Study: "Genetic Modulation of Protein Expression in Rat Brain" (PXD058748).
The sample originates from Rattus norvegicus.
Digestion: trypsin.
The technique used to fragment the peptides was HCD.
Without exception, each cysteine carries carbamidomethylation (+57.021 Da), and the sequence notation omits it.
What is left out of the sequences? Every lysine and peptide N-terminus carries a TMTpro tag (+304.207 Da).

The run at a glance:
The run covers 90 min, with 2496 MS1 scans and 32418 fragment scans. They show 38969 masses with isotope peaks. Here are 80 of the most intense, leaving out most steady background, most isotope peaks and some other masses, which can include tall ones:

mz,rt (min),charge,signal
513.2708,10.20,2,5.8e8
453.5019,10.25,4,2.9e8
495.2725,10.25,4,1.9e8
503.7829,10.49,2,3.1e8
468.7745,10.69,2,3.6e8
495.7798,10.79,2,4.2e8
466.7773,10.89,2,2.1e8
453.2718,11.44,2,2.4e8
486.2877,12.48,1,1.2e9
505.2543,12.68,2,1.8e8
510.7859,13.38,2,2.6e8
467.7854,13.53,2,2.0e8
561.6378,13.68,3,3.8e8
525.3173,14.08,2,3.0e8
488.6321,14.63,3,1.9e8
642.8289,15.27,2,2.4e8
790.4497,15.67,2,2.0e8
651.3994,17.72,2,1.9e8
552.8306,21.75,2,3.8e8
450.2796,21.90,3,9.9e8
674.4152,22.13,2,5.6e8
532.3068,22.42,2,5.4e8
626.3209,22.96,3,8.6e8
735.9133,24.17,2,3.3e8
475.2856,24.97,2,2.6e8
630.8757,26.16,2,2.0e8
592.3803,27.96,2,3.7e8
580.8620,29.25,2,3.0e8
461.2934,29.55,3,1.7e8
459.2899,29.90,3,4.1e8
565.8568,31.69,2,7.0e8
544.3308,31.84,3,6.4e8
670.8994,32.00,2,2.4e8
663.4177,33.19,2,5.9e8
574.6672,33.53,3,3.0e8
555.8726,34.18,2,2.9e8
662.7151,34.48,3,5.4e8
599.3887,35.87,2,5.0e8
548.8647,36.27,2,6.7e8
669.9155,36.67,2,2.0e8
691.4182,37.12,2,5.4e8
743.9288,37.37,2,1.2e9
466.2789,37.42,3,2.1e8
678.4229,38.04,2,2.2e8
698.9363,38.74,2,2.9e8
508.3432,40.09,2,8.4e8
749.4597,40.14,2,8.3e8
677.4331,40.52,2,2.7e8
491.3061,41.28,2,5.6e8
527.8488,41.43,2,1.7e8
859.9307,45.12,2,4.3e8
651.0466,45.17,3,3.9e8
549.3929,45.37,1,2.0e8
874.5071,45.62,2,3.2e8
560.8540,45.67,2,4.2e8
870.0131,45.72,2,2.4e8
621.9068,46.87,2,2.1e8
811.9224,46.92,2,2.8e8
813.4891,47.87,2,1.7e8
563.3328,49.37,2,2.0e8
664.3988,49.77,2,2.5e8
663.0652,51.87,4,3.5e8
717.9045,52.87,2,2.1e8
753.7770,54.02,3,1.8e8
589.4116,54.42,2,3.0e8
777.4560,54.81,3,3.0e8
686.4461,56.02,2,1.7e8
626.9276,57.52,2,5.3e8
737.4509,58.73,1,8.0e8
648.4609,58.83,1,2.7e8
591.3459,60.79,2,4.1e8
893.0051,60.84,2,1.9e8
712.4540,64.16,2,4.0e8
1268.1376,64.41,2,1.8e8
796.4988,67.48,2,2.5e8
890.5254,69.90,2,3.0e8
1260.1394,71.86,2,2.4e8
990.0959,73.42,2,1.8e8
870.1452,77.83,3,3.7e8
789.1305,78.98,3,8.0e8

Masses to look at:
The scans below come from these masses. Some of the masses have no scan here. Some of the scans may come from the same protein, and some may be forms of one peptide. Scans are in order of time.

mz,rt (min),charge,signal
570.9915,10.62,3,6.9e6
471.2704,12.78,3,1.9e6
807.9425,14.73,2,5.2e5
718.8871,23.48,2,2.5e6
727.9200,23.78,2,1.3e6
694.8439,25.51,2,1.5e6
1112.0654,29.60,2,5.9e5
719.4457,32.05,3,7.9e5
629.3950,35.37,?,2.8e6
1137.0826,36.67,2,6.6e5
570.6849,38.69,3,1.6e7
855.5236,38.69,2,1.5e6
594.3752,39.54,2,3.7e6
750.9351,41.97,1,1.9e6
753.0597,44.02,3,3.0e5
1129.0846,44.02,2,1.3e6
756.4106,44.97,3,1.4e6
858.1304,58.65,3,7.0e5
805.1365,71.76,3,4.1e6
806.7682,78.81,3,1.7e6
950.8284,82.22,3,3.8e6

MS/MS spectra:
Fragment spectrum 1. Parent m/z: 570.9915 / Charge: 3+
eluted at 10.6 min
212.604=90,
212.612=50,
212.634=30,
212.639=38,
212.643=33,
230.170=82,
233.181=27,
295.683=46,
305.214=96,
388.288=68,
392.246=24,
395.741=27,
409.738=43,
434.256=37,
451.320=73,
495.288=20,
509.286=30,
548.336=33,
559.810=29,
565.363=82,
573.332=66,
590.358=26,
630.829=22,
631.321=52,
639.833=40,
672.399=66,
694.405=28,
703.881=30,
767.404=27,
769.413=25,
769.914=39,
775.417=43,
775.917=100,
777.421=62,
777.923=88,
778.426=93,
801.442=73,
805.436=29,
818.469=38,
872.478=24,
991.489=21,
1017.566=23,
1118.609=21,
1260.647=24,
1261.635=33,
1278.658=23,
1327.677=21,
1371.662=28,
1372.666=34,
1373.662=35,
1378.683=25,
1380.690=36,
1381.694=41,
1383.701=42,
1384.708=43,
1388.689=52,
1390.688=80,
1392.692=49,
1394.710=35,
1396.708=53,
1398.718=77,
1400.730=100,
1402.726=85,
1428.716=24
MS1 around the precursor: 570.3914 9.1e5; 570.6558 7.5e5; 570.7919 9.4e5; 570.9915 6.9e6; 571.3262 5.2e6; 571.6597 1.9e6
Annotation: 451.320 = y1+, 565.363 = y2+, 694.405 = y3+, 434.256 = b1+, 590.358 = b2+, 295.683 = b2++, 818.469 = b4+, 409.738 = b4++, 1017.566 = b6+, 509.286 = b6++, 1260.647 = b8+, 630.829 = b8++, 548.336 = y2-NH3+, 805.436 = y4-NH3+, 573.332 = b2-NH3+, 672.399 = b3-NH3+, 801.442 = b4-NH3+, 872.478 = b5-NH3+, 305.214 = intact tag
Plausible peptides:
1. ERVEAQENK (99%)
Source protein: Protein phosphatase 1, regulatory subunit 13B (Ppp1r13b, A0ABK0LM46)

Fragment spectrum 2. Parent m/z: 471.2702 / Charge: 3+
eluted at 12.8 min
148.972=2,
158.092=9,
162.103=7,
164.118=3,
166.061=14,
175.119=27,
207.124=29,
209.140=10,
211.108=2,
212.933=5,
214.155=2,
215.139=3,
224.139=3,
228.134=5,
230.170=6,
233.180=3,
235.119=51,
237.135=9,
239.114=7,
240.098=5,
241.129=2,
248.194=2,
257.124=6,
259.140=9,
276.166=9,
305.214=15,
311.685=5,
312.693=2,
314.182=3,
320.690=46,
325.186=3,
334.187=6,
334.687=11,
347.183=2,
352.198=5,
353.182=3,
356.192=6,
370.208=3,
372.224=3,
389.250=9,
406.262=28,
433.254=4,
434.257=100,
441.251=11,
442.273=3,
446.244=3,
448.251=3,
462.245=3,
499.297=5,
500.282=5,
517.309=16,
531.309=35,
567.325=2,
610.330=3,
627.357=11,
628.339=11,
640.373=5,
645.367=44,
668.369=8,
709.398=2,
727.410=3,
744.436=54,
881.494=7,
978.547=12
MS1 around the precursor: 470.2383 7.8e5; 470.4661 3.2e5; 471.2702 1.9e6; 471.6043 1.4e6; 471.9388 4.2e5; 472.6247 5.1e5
Annotation: 175.119 = y1+, 276.166 = y2+, 389.250 = y3+, 517.309 = y4+, 645.367 = y5+, 744.436 = y6+, 881.494 = y7+, 441.251 = y7++, 978.547 = y8+, 434.257 = b1+, 531.309 = b2+, 668.369 = b3+, 334.687 = b3++, 448.251 = b5++, 158.092 = y1-NH3+, 259.140 = y2-NH3+, 372.224 = y3-NH3+, 499.297 = y4-H2O+, 500.282 = y4-NH3+, 627.357 = y5-H2O+, 628.339 = y5-NH3+, 314.182 = y5-H2O++, 727.410 = y6-NH3+, 406.262 = a1+, 640.373 = a3+, 207.124 = int PH-CO, 209.140 = int HV-CO, 215.139 = int IT, 228.134 = int VQ, 235.119 = int PH, 237.135 = int HV, 257.124 = int QQ, 334.187 = int PHV, 356.192 = int VQQ, 370.208 = int QQI, 462.245 = int PHVQ, 305.214 = intact tag
Plausible peptides:
1. EPHVQQITR (99%)
Source protein: Peroxynitrite isomerase THAP4 (Thap4, Q642B6)

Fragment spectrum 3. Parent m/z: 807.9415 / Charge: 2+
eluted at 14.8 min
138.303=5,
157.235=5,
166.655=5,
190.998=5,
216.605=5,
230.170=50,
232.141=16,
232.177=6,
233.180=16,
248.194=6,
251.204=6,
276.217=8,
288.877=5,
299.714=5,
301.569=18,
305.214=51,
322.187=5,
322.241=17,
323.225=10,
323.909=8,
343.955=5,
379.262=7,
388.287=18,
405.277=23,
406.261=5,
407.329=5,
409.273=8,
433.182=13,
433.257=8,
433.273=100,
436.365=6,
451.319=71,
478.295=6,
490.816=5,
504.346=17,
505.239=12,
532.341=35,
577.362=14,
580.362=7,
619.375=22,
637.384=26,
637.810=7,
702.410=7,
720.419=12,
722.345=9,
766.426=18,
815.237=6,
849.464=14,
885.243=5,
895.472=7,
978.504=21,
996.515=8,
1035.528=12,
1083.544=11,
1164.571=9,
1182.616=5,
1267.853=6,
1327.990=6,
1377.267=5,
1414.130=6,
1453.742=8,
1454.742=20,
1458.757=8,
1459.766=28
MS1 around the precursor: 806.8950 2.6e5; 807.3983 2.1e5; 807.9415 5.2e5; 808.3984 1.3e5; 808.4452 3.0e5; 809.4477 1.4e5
Annotation: 451.319 = y1+, 580.362 = y2+, 637.384 = y3+, 766.426 = y4+, 895.472 = y5+, 996.515 = y6+, 1083.544 = y7+, 1182.616 = y8+, 433.273 = b1+, 532.341 = b2+, 619.375 = b3+, 720.419 = b4+, 849.464 = b5+, 978.504 = b6+, 1035.528 = b7+, 1164.571 = b8+, 702.410 = b4-H2O+, 405.277 = a1+, 504.346 = a2+, 305.214 = intact tag
Plausible peptides:
1. QVSTEEGEK (99%)
Source protein: Ras-related and estrogen-regulated growth inhibitor (Rerg, A6IMK1)

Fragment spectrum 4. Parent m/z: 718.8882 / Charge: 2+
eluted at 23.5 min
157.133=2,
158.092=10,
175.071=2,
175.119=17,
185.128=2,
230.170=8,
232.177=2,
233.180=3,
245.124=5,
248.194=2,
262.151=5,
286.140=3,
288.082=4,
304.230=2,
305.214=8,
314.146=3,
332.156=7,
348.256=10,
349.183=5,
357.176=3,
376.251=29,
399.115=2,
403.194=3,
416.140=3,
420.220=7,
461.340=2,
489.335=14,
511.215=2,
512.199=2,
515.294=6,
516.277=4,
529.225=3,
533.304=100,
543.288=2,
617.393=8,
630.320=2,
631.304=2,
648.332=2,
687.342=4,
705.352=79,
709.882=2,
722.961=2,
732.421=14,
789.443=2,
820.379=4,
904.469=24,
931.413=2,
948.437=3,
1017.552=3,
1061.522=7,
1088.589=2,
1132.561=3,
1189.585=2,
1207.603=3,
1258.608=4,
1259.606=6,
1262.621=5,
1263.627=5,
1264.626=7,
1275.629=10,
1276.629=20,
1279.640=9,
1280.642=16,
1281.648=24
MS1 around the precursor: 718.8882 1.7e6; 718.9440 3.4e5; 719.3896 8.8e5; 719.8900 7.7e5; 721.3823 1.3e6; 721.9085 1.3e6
Annotation: 175.119 = y1+, 262.151 = y2+, 349.183 = y3+, 420.220 = y4+, 533.304 = y5+, 648.332 = y6+, 705.352 = y7+, 820.379 = y8+, 948.437 = y9+, 1061.522 = y10+, 376.251 = b1+, 489.335 = b2+, 617.393 = b3+, 732.421 = b4+, 789.443 = b5+, 904.469 = b6+, 1017.552 = b7+, 1088.589 = b8+, 158.092 = y1-NH3+, 245.124 = y2-NH3+, 332.156 = y3-NH3+, 403.194 = y4-NH3+, 515.294 = y5-H2O+, 516.277 = y5-NH3+, 630.320 = y6-H2O+, 631.304 = y6-NH3+, 687.342 = y7-H2O+, 931.413 = y9-NH3+, 348.256 = a1+, 461.340 = a2+, 709.882 = parent-H2O++, 157.133 = int LA-CO, 175.071 = int SS, 185.128 = int LA, 286.140 = int GDL, 288.082 = int DGD, 357.176 = int LQD, 416.140 = int QDGD, 305.214 = intact tag
Plausible peptides:
1. ALQDGDLASSR (99%)
Source protein: Exocyst complex component 1 (Exoc1, A0A8I5ZLJ5)

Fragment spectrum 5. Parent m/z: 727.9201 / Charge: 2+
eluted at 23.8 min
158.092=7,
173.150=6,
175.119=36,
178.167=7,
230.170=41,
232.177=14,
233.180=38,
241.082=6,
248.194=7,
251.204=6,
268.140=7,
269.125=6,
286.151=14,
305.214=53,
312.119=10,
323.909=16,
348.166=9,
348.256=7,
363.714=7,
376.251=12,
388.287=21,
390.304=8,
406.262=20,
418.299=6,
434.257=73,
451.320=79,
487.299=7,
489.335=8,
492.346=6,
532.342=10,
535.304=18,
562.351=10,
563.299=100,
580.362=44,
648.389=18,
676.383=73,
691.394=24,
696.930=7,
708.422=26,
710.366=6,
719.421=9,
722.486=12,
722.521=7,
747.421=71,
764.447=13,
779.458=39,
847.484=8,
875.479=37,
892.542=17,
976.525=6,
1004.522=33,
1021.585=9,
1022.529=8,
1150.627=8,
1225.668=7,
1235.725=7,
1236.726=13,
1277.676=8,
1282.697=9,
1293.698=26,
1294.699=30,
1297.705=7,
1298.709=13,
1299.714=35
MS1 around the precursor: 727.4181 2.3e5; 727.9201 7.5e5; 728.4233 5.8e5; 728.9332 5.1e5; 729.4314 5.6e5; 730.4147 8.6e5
Annotation: 451.320 = y1+, 580.362 = y2+, 708.422 = y3+, 779.458 = y4+, 892.542 = y5+, 1021.585 = y6+, 434.257 = b1+, 563.299 = b2+, 676.383 = b3+, 747.421 = b4+, 875.479 = b5+, 1004.522 = b6+, 562.351 = y2-H2O+, 691.394 = y3-NH3+, 406.262 = a1+, 535.304 = a2+, 648.389 = a3+, 719.421 = a4+, 847.484 = a5+, 976.525 = a6+, 305.214 = intact tag
Plausible peptides:
1. EELAQEK (99%)
Source protein: Brd3 protein (Brd3, A0A0G2K5C4)

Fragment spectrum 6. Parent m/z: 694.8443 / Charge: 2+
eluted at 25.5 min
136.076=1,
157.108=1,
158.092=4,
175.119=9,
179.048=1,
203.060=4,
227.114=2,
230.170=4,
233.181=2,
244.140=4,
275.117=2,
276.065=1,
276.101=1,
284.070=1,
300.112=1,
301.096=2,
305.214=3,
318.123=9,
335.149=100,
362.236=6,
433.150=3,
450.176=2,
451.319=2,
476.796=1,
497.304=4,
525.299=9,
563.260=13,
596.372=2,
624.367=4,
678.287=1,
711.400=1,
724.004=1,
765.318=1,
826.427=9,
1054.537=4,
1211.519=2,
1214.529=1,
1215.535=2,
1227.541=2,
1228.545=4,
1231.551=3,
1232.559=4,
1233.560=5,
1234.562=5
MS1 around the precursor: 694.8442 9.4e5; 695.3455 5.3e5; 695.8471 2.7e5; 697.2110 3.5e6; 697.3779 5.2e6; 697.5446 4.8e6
Annotation: 175.119 = y1+, 335.149 = y2+, 450.176 = y3+, 563.260 = y4+, 678.287 = y5+, 765.318 = y6+, 362.236 = b1+, 525.299 = b2+, 624.367 = b3+, 711.400 = b4+, 826.427 = b5+, 1054.537 = b7+, 157.108 = y1-H2O+, 158.092 = y1-NH3+, 318.123 = y2-NH3+, 433.150 = y3-NH3+, 497.304 = a2+, 596.372 = a3+, 276.065 = int DC, 136.076 = immonium Y, 305.214 = intact tag
Plausible peptides:
1. GYVSDIDCR (99%)
Source protein: Glutamate--cysteine ligase catalytic subunit (Gclc, P19468)

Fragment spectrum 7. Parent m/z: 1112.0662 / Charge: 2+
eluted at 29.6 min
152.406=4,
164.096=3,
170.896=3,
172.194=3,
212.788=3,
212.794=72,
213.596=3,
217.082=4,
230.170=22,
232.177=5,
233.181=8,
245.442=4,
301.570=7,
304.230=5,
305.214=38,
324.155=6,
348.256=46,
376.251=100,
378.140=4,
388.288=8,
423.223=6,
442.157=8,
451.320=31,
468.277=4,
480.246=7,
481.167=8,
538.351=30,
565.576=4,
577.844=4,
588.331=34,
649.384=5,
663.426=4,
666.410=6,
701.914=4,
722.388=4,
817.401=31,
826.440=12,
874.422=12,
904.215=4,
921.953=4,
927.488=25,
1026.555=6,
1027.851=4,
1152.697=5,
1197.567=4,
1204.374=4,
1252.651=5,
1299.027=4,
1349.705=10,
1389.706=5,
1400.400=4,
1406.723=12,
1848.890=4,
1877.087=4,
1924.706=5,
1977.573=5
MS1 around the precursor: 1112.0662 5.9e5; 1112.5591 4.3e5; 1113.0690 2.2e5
Annotation: 451.320 = y1+, 538.351 = y2+, 666.410 = y3+, 826.440 = y4+, 927.488 = y5+, 1026.555 = y6+, 1252.651 = y8+, 1349.705 = y9+, 1406.723 = y10+, 376.251 = b1+, 588.331 = b3+, 817.401 = b6+, 874.422 = b7+, 1197.567 = b10+, 649.384 = y3-NH3+, 1389.706 = y10-NH3+, 348.256 = a1+, 324.155 = int PPE, 423.223 = int PPEV, 442.157 = int PDGGD, 305.214 = intact tag
Plausible peptides:
1. APDGGDGPPEVTCQSK (99%)
Source protein: Serine/threonine-protein kinase LMTK2 (Lmtk2, D3ZBH5)

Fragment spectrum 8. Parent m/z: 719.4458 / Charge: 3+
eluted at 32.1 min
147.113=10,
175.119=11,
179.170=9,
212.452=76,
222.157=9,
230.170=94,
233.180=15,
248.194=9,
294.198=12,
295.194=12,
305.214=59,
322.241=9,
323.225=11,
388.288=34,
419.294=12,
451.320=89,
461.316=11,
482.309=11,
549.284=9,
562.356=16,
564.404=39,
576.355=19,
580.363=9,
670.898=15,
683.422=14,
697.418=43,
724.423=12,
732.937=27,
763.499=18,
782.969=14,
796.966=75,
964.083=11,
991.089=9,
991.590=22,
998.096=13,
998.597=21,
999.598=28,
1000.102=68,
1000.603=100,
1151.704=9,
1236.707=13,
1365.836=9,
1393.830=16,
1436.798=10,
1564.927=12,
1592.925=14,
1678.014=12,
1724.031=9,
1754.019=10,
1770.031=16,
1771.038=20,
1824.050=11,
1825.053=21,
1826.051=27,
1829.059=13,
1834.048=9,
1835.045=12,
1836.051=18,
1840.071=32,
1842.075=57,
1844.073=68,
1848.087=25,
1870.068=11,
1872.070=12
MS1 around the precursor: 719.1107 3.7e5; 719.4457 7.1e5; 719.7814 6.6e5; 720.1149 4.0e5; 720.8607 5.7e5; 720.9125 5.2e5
Annotation: 451.320 = y1+, 564.404 = y2+, 763.499 = y4+, 461.316 = b1+, 1151.704 = b4+, 576.355 = b4++, 1393.830 = b6+, 697.418 = b6++, 732.937 = b7++, 1592.925 = b8+, 796.966 = b8++, 1678.014 = y9-H2O+, 724.423 = b7-NH3++, 1365.836 = a6+, 1564.927 = a8+, 305.214 = intact tag
Plausible peptides:
1. RKEEIEAQIK (99%)
Source protein: 26S proteasome non-ATPase regulatory subunit 9 (Psmd9, Q9WTV5)

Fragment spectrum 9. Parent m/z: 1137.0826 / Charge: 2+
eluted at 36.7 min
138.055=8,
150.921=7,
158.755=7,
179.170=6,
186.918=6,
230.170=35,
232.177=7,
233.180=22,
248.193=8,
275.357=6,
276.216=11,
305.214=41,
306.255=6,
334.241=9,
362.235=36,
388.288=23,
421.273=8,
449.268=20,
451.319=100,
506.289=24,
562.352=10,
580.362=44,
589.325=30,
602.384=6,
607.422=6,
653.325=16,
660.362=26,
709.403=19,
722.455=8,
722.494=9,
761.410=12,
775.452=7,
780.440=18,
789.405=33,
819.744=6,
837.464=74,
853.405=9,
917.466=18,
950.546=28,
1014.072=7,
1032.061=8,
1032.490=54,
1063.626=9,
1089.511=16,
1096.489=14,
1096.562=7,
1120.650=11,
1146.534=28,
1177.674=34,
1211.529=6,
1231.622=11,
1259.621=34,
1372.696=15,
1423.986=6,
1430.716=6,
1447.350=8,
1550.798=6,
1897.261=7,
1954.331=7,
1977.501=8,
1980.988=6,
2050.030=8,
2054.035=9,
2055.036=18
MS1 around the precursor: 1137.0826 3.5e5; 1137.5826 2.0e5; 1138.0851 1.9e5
Annotation: 451.319 = y1+, 580.362 = y2+, 709.403 = y3+, 780.440 = y4+, 837.464 = y5+, 950.546 = y6+, 1063.626 = y7+, 1120.650 = y8+, 1177.674 = y9+, 362.235 = b1+, 449.268 = b2+, 506.289 = b3+, 653.325 = b4+, 853.405 = b6+, 1096.489 = b8+, 562.352 = y2-H2O+, 589.325 = b4-CH4SO+, 660.362 = b5-CH4SO+, 789.405 = b6-CH4SO+, 917.466 = b7-CH4SO+, 1032.490 = b8-CH4SO+, 1089.511 = b9-CH4SO+, 1146.534 = b10-CH4SO+, 1259.621 = b11-CH4SO+, 1372.696 = b12-CH4SO+, 334.241 = a1+, 421.273 = a2+, 305.214 = intact tag
Plausible peptides:
1. GSGM[Oxidation]AEQDGGLIGAEEK (99%)
Source protein: Amyloid beta precursor like protein 2 (Aplp2, P15943)

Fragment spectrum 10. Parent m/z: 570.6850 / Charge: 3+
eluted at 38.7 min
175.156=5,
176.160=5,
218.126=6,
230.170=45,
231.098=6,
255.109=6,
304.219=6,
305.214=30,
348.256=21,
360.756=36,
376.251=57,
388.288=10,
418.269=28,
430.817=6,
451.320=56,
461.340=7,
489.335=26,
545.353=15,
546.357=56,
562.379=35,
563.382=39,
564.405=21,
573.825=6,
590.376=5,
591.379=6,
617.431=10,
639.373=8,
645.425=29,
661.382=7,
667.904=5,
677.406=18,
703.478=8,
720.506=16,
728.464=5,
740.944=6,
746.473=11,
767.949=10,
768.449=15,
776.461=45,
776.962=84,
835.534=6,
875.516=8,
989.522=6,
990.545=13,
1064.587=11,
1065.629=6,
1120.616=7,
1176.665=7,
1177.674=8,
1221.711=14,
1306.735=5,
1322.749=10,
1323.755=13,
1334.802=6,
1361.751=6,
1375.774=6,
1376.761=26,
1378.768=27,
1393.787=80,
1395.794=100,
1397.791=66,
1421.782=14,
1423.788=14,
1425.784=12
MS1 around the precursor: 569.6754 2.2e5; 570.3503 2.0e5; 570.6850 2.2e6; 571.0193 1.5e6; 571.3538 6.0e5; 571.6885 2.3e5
Annotation: 451.320 = y1+, 564.405 = y2+, 720.506 = y3+, 360.756 = y3++, 835.534 = y4+, 418.269 = y4++, 1065.629 = y6+, 1221.711 = y8+, 1334.802 = y9+, 667.904 = y9++, 376.251 = b1+, 489.335 = b2+, 546.357 = b3+, 645.425 = b4+, 746.473 = b5+, 875.516 = b6+, 990.545 = b7+, 573.825 = b8++, 703.478 = y3-NH3+, 728.464 = b5-H2O+, 348.256 = a1+, 461.340 = a2+, 617.431 = a4+, 305.214 = intact tag
Plausible peptides:
1. ALGVTEDRLK (99%)
Source protein: Mitochondrial proton/calcium exchanger protein (Letm1, Q5XIN6)

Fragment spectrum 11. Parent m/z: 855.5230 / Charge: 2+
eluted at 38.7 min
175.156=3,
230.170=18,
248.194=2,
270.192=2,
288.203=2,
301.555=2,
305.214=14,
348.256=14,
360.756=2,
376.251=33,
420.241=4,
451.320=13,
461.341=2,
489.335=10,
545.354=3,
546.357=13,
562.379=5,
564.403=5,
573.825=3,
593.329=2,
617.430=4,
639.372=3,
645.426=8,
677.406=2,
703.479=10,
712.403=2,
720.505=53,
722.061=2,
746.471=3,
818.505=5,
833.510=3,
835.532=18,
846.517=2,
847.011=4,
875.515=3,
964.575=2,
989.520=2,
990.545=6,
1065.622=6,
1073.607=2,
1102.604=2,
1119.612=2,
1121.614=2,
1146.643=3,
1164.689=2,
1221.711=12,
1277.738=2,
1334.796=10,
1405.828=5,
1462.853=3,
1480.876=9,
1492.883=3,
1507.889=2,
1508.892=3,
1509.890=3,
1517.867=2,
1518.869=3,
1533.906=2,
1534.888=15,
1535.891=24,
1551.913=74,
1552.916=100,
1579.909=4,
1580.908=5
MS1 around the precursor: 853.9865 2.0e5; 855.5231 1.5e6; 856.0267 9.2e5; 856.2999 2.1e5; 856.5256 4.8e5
Same neutral mass as scan 10, at another charge and at about the same time. Recurring here: that scan's b8++, y1+, y2+, y3+, y4+, y6+, y8+ and y9+.
Annotation: 451.320 = y1+, 564.403 = y2+, 720.505 = y3+, 835.532 = y4+, 964.575 = y5+, 1065.622 = y6+, 1164.689 = y7+, 1221.711 = y8+, 1334.796 = y9+, 376.251 = b1+, 489.335 = b2+, 546.357 = b3+, 645.426 = b4+, 746.471 = b5+, 875.515 = b6+, 990.545 = b7+, 1146.643 = b8+, 573.825 = b8++, 703.479 = y3-NH3+, 818.505 = y4-NH3+, 348.256 = a1+, 461.341 = a2+, 617.430 = a4+, 846.517 = parent-H2O++, 847.011 = parent-NH3++, 270.192 = int RL, 305.214 = intact tag
Plausible peptides:
1. ALGVTEDRLK (99%)
Source protein: Mitochondrial proton/calcium exchanger protein (Letm1, Q5XIN6)

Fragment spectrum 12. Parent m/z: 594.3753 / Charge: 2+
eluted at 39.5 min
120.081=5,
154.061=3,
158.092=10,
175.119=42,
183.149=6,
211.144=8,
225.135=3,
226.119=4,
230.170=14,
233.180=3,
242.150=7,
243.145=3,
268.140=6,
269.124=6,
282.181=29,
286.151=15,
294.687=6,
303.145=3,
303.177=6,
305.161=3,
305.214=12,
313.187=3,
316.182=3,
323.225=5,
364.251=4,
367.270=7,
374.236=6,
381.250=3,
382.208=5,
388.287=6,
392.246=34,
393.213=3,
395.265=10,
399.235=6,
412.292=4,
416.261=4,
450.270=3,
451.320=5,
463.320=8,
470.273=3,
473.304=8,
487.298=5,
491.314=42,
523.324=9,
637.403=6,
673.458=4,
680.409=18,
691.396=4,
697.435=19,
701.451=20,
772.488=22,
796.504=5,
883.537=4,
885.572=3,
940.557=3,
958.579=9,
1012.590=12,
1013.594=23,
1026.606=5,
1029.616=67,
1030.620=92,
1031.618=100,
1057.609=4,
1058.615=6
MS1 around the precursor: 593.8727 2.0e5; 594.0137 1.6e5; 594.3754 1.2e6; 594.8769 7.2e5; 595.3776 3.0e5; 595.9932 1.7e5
Annotation: 175.119 = y1+, 303.177 = y2+, 416.261 = y3+, 487.298 = y4+, 697.435 = y6+, 796.504 = y7+, 392.246 = b1+, 491.314 = b2+, 701.451 = b4+, 772.488 = b5+, 885.572 = b6+, 158.092 = y1-NH3+, 286.151 = y2-NH3+, 399.235 = y3-NH3+, 470.273 = y4-NH3+, 680.409 = y6-NH3+, 473.304 = b2-H2O+, 364.251 = a1+, 463.320 = a2+, 673.458 = a4+, 282.181 = int PLA, 313.187 = int ALQ, 381.250 = int VPLA, 395.265 = int PLAL, 523.324 = int PLALQ, 305.214 = intact tag
Plausible peptides:
1. SVPLALQR (99%)
Source protein: Ubiquitin carboxyl-terminal hydrolase 7 (Usp7, Q4VSI4)

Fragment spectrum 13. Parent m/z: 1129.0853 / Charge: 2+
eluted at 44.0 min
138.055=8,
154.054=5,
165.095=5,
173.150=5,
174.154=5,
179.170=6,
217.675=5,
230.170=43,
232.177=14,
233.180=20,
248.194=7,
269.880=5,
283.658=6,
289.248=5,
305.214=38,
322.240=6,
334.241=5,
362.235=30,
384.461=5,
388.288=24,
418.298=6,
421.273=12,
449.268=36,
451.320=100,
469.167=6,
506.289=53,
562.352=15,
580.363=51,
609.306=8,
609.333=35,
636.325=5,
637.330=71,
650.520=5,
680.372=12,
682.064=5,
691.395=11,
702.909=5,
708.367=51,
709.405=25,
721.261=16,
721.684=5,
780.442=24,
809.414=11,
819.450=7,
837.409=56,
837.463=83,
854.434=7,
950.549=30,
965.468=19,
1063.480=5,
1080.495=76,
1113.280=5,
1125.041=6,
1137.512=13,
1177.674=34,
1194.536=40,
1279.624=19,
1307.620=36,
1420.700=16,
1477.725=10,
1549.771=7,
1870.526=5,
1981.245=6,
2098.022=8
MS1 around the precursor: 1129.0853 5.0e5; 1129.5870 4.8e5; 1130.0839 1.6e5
Relative to scan 9, the neutral mass is about 15.99 Da lighter. The peaks in common include that scan's b3+, y1+, y2+, y3+, y4+, y5+, y6+ and y9+. Shifted by that mass: that scan's b4+ to 637.330, b6+ to 837.409, b8+ to 1080.495.
Annotation: 451.320 = y1+, 580.363 = y2+, 709.405 = y3+, 780.442 = y4+, 837.463 = y5+, 950.549 = y6+, 1177.674 = y9+, 362.235 = b1+, 449.268 = b2+, 506.289 = b3+, 637.330 = b4+, 708.367 = b5+, 837.409 = b6+, 965.468 = b7+, 1080.495 = b8+, 1137.512 = b9+, 1194.536 = b10+, 1307.620 = b11+, 1420.700 = b12+, 1477.725 = b13+, 562.352 = y2-H2O+, 691.395 = y3-H2O+, 819.450 = y5-H2O+, 334.241 = a1+, 421.273 = a2+, 609.333 = a4+, 680.372 = a5+, 809.414 = a6+, 1279.624 = a11+, 305.214 = intact tag
Plausible peptides:
1. GSGMAEQDGGLIGAEEK (99%)
Source protein: Amyloid beta precursor like protein 2 (Aplp2, P15943)

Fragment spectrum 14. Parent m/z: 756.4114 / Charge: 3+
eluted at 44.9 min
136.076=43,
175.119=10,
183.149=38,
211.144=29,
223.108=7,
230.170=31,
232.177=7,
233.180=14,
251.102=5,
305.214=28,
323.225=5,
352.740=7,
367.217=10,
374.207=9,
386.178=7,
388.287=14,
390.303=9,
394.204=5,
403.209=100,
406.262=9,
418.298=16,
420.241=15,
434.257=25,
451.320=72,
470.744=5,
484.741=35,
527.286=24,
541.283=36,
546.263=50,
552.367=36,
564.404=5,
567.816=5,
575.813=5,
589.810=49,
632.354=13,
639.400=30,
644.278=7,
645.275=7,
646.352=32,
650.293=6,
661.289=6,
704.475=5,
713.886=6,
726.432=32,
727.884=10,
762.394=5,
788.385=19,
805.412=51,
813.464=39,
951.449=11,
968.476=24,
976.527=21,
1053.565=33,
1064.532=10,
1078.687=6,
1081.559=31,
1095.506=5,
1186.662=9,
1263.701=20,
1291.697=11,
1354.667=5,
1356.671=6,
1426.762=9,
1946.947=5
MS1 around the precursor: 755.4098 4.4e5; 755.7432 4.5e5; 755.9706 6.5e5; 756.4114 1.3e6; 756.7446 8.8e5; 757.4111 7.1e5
Annotation: 451.320 = y1+, 552.367 = y2+, 639.400 = y3+, 726.432 = y4+, 813.464 = y5+, 976.527 = y6+, 1186.662 = y8+, 420.241 = b1+, 805.412 = b4+, 403.209 = b4++, 968.476 = b5+, 484.741 = b5++, 1081.559 = b6+, 541.283 = b6++, 589.810 = b7++, 1291.697 = b8+, 646.352 = b8++, 727.884 = b9++, 788.385 = b4-NH3+, 394.204 = b4-H2O++, 951.449 = b5-NH3+, 1064.532 = b6-NH3+, 762.394 = b10-H2O++, 1053.565 = a6+, 1263.701 = a8+, 183.149 = int LP-CO, 211.144 = int LP, 223.108 = int YS-CO, 251.102 = int YS, 374.207 = int YLP, 386.178 = int RND, 136.076 = immonium Y, 305.214 = intact tag
Plausible peptides:
1. DRNDYLPLYSSSTK (99%)
Source protein: Zinc finger protein 148 (Znf148, Q62806)

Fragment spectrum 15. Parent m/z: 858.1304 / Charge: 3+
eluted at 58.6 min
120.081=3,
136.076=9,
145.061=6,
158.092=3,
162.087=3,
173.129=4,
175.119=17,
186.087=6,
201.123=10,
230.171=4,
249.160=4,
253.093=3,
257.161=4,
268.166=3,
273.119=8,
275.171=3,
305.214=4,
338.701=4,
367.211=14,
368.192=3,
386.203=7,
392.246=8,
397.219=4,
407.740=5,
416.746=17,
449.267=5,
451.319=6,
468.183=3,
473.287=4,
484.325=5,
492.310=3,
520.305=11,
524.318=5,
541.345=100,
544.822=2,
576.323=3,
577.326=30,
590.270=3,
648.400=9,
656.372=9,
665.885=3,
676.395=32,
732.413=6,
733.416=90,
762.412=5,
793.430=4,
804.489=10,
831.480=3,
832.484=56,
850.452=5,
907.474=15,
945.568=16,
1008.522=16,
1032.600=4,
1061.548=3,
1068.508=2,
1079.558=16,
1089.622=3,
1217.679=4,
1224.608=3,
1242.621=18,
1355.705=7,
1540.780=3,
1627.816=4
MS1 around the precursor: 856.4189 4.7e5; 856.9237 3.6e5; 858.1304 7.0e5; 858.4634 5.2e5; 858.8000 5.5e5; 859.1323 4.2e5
Annotation: 175.119 = y1+, 484.325 = y4+, 541.345 = y5+, 656.372 = y6+, 793.430 = y7+, 397.219 = y7++, 850.452 = y8+, 907.474 = y9+, 1008.522 = y10+, 1079.558 = y11+, 1242.621 = y12+, 1355.705 = y13+, 1540.780 = y15+, 1627.816 = y16+, 392.246 = b1+, 449.267 = b2+, 520.305 = b3+, 577.326 = b4+, 676.395 = b5+, 733.416 = b6+, 832.484 = b7+, 945.568 = b8+, 1032.600 = b9+, 1089.622 = b10+, 1217.679 = b11+, 158.092 = y1-NH3+, 257.161 = y2-NH3+, 524.318 = y5-NH3+, 1061.548 = y11-H2O+, 1224.608 = y12-H2O+, 492.310 = a3+, 648.400 = a5+, 804.489 = a7+, 145.061 = int SG, 173.129 = int LS-CO, 186.087 = int GQ, 201.123 = int LS, 253.093 = int HD, 268.166 = int GPL, 273.119 = int SGQ, 386.203 = int LSGQ, 136.076 = immonium Y, 305.214 = intact tag
Plausible peptides:
1. SGAGVGVLSGQLYATGGHDGPLVR (99%)
Source protein: Kelch-like protein 3 (Klhl3, F1LZ52)

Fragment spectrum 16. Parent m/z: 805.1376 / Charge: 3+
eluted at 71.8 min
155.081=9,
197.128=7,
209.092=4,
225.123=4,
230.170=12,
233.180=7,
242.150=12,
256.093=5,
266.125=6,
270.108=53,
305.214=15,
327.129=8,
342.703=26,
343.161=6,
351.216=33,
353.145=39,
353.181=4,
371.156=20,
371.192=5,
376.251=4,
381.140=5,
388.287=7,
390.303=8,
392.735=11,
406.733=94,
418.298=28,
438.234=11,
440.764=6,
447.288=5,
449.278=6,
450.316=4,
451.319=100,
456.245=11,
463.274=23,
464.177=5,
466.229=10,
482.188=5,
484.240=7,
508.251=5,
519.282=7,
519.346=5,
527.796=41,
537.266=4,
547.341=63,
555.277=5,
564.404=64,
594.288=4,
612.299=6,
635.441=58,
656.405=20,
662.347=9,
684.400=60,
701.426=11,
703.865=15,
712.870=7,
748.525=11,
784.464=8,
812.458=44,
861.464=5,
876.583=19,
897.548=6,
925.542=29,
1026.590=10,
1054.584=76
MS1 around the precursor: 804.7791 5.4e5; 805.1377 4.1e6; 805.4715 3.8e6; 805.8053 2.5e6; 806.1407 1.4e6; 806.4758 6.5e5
Annotation: 451.319 = y1+, 564.404 = y2+, 635.441 = y3+, 748.525 = y4+, 876.583 = y6+, 418.298 = b1+, 547.341 = b2+, 684.400 = b3+, 342.703 = b3++, 812.458 = b4+, 406.733 = b4++, 925.542 = b5+, 463.274 = b5++, 1054.584 = b6+, 527.796 = b6++, 662.347 = b9++, 712.870 = b10++, 519.282 = b6-NH3++, 703.865 = b10-H2O++, 390.303 = a1+, 519.346 = a2+, 656.405 = a3+, 784.464 = a4+, 897.548 = a5+, 1026.590 = a6+, 155.081 = int PG, 242.150 = int QL, 266.125 = int HQ, 270.108 = int PGD, 353.181 = int QLE-H2O, 371.156 = int PGDT, 371.192 = int QLE, 484.240 = int PGDTL, 508.251 = int EHQL, 555.277 = int PGDTLA, 305.214 = intact tag
Plausible peptides:
1. LEHQLEPGDTLAGLALK (99%)
Source protein: LysM and putative peptidoglycan-binding domain-containing protein 1 (Lysmd1, Q5HZA4)

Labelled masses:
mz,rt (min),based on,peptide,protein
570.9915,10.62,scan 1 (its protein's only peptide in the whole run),ERVEAQENK,Ppp1r13b (rests on one peptide)
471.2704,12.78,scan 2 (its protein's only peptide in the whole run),EPHVQQITR,Thap4 (rests on one peptide)
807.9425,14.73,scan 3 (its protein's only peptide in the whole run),QVSTEEGEK,Rerg (rests on one peptide)
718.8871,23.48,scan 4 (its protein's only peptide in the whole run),ALQDGDLASSR,Exoc1 (rests on one peptide)
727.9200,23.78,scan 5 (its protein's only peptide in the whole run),EELAQEK,Brd3 (rests on one peptide)
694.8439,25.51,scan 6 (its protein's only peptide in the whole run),GYVSDIDCR,Gclc (rests on one peptide)
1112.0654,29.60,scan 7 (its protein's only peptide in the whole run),APDGGDGPPEVTCQSK,Lmtk2 (rests on one peptide)
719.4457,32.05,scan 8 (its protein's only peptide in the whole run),RKEEIEAQIK,Psmd9 (rests on one peptide)
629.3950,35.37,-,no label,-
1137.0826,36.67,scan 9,GSGM[Oxidation]AEQDGGLIGAEEK,Aplp2
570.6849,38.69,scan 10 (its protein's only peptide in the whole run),ALGVTEDRLK,Letm1 (rests on one peptide)
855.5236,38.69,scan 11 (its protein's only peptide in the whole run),ALGVTEDRLK,Letm1 (rests on one peptide)
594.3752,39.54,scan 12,SVPLALQR,Usp7
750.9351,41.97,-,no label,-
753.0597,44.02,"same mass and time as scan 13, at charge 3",GSGMAEQDGGLIGAEEK,Aplp2
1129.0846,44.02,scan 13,GSGMAEQDGGLIGAEEK,Aplp2
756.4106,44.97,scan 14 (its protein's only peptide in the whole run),DRNDYLPLYSSSTK,Znf148 (rests on one peptide)
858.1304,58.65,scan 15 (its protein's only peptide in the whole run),SGAGVGVLSGQLYATGGHDGPLVR,Klhl3 (rests on one peptide)
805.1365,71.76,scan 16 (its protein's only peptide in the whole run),LEHQLEPGDTLAGLALK,Lysmd1 (rests on one peptide)
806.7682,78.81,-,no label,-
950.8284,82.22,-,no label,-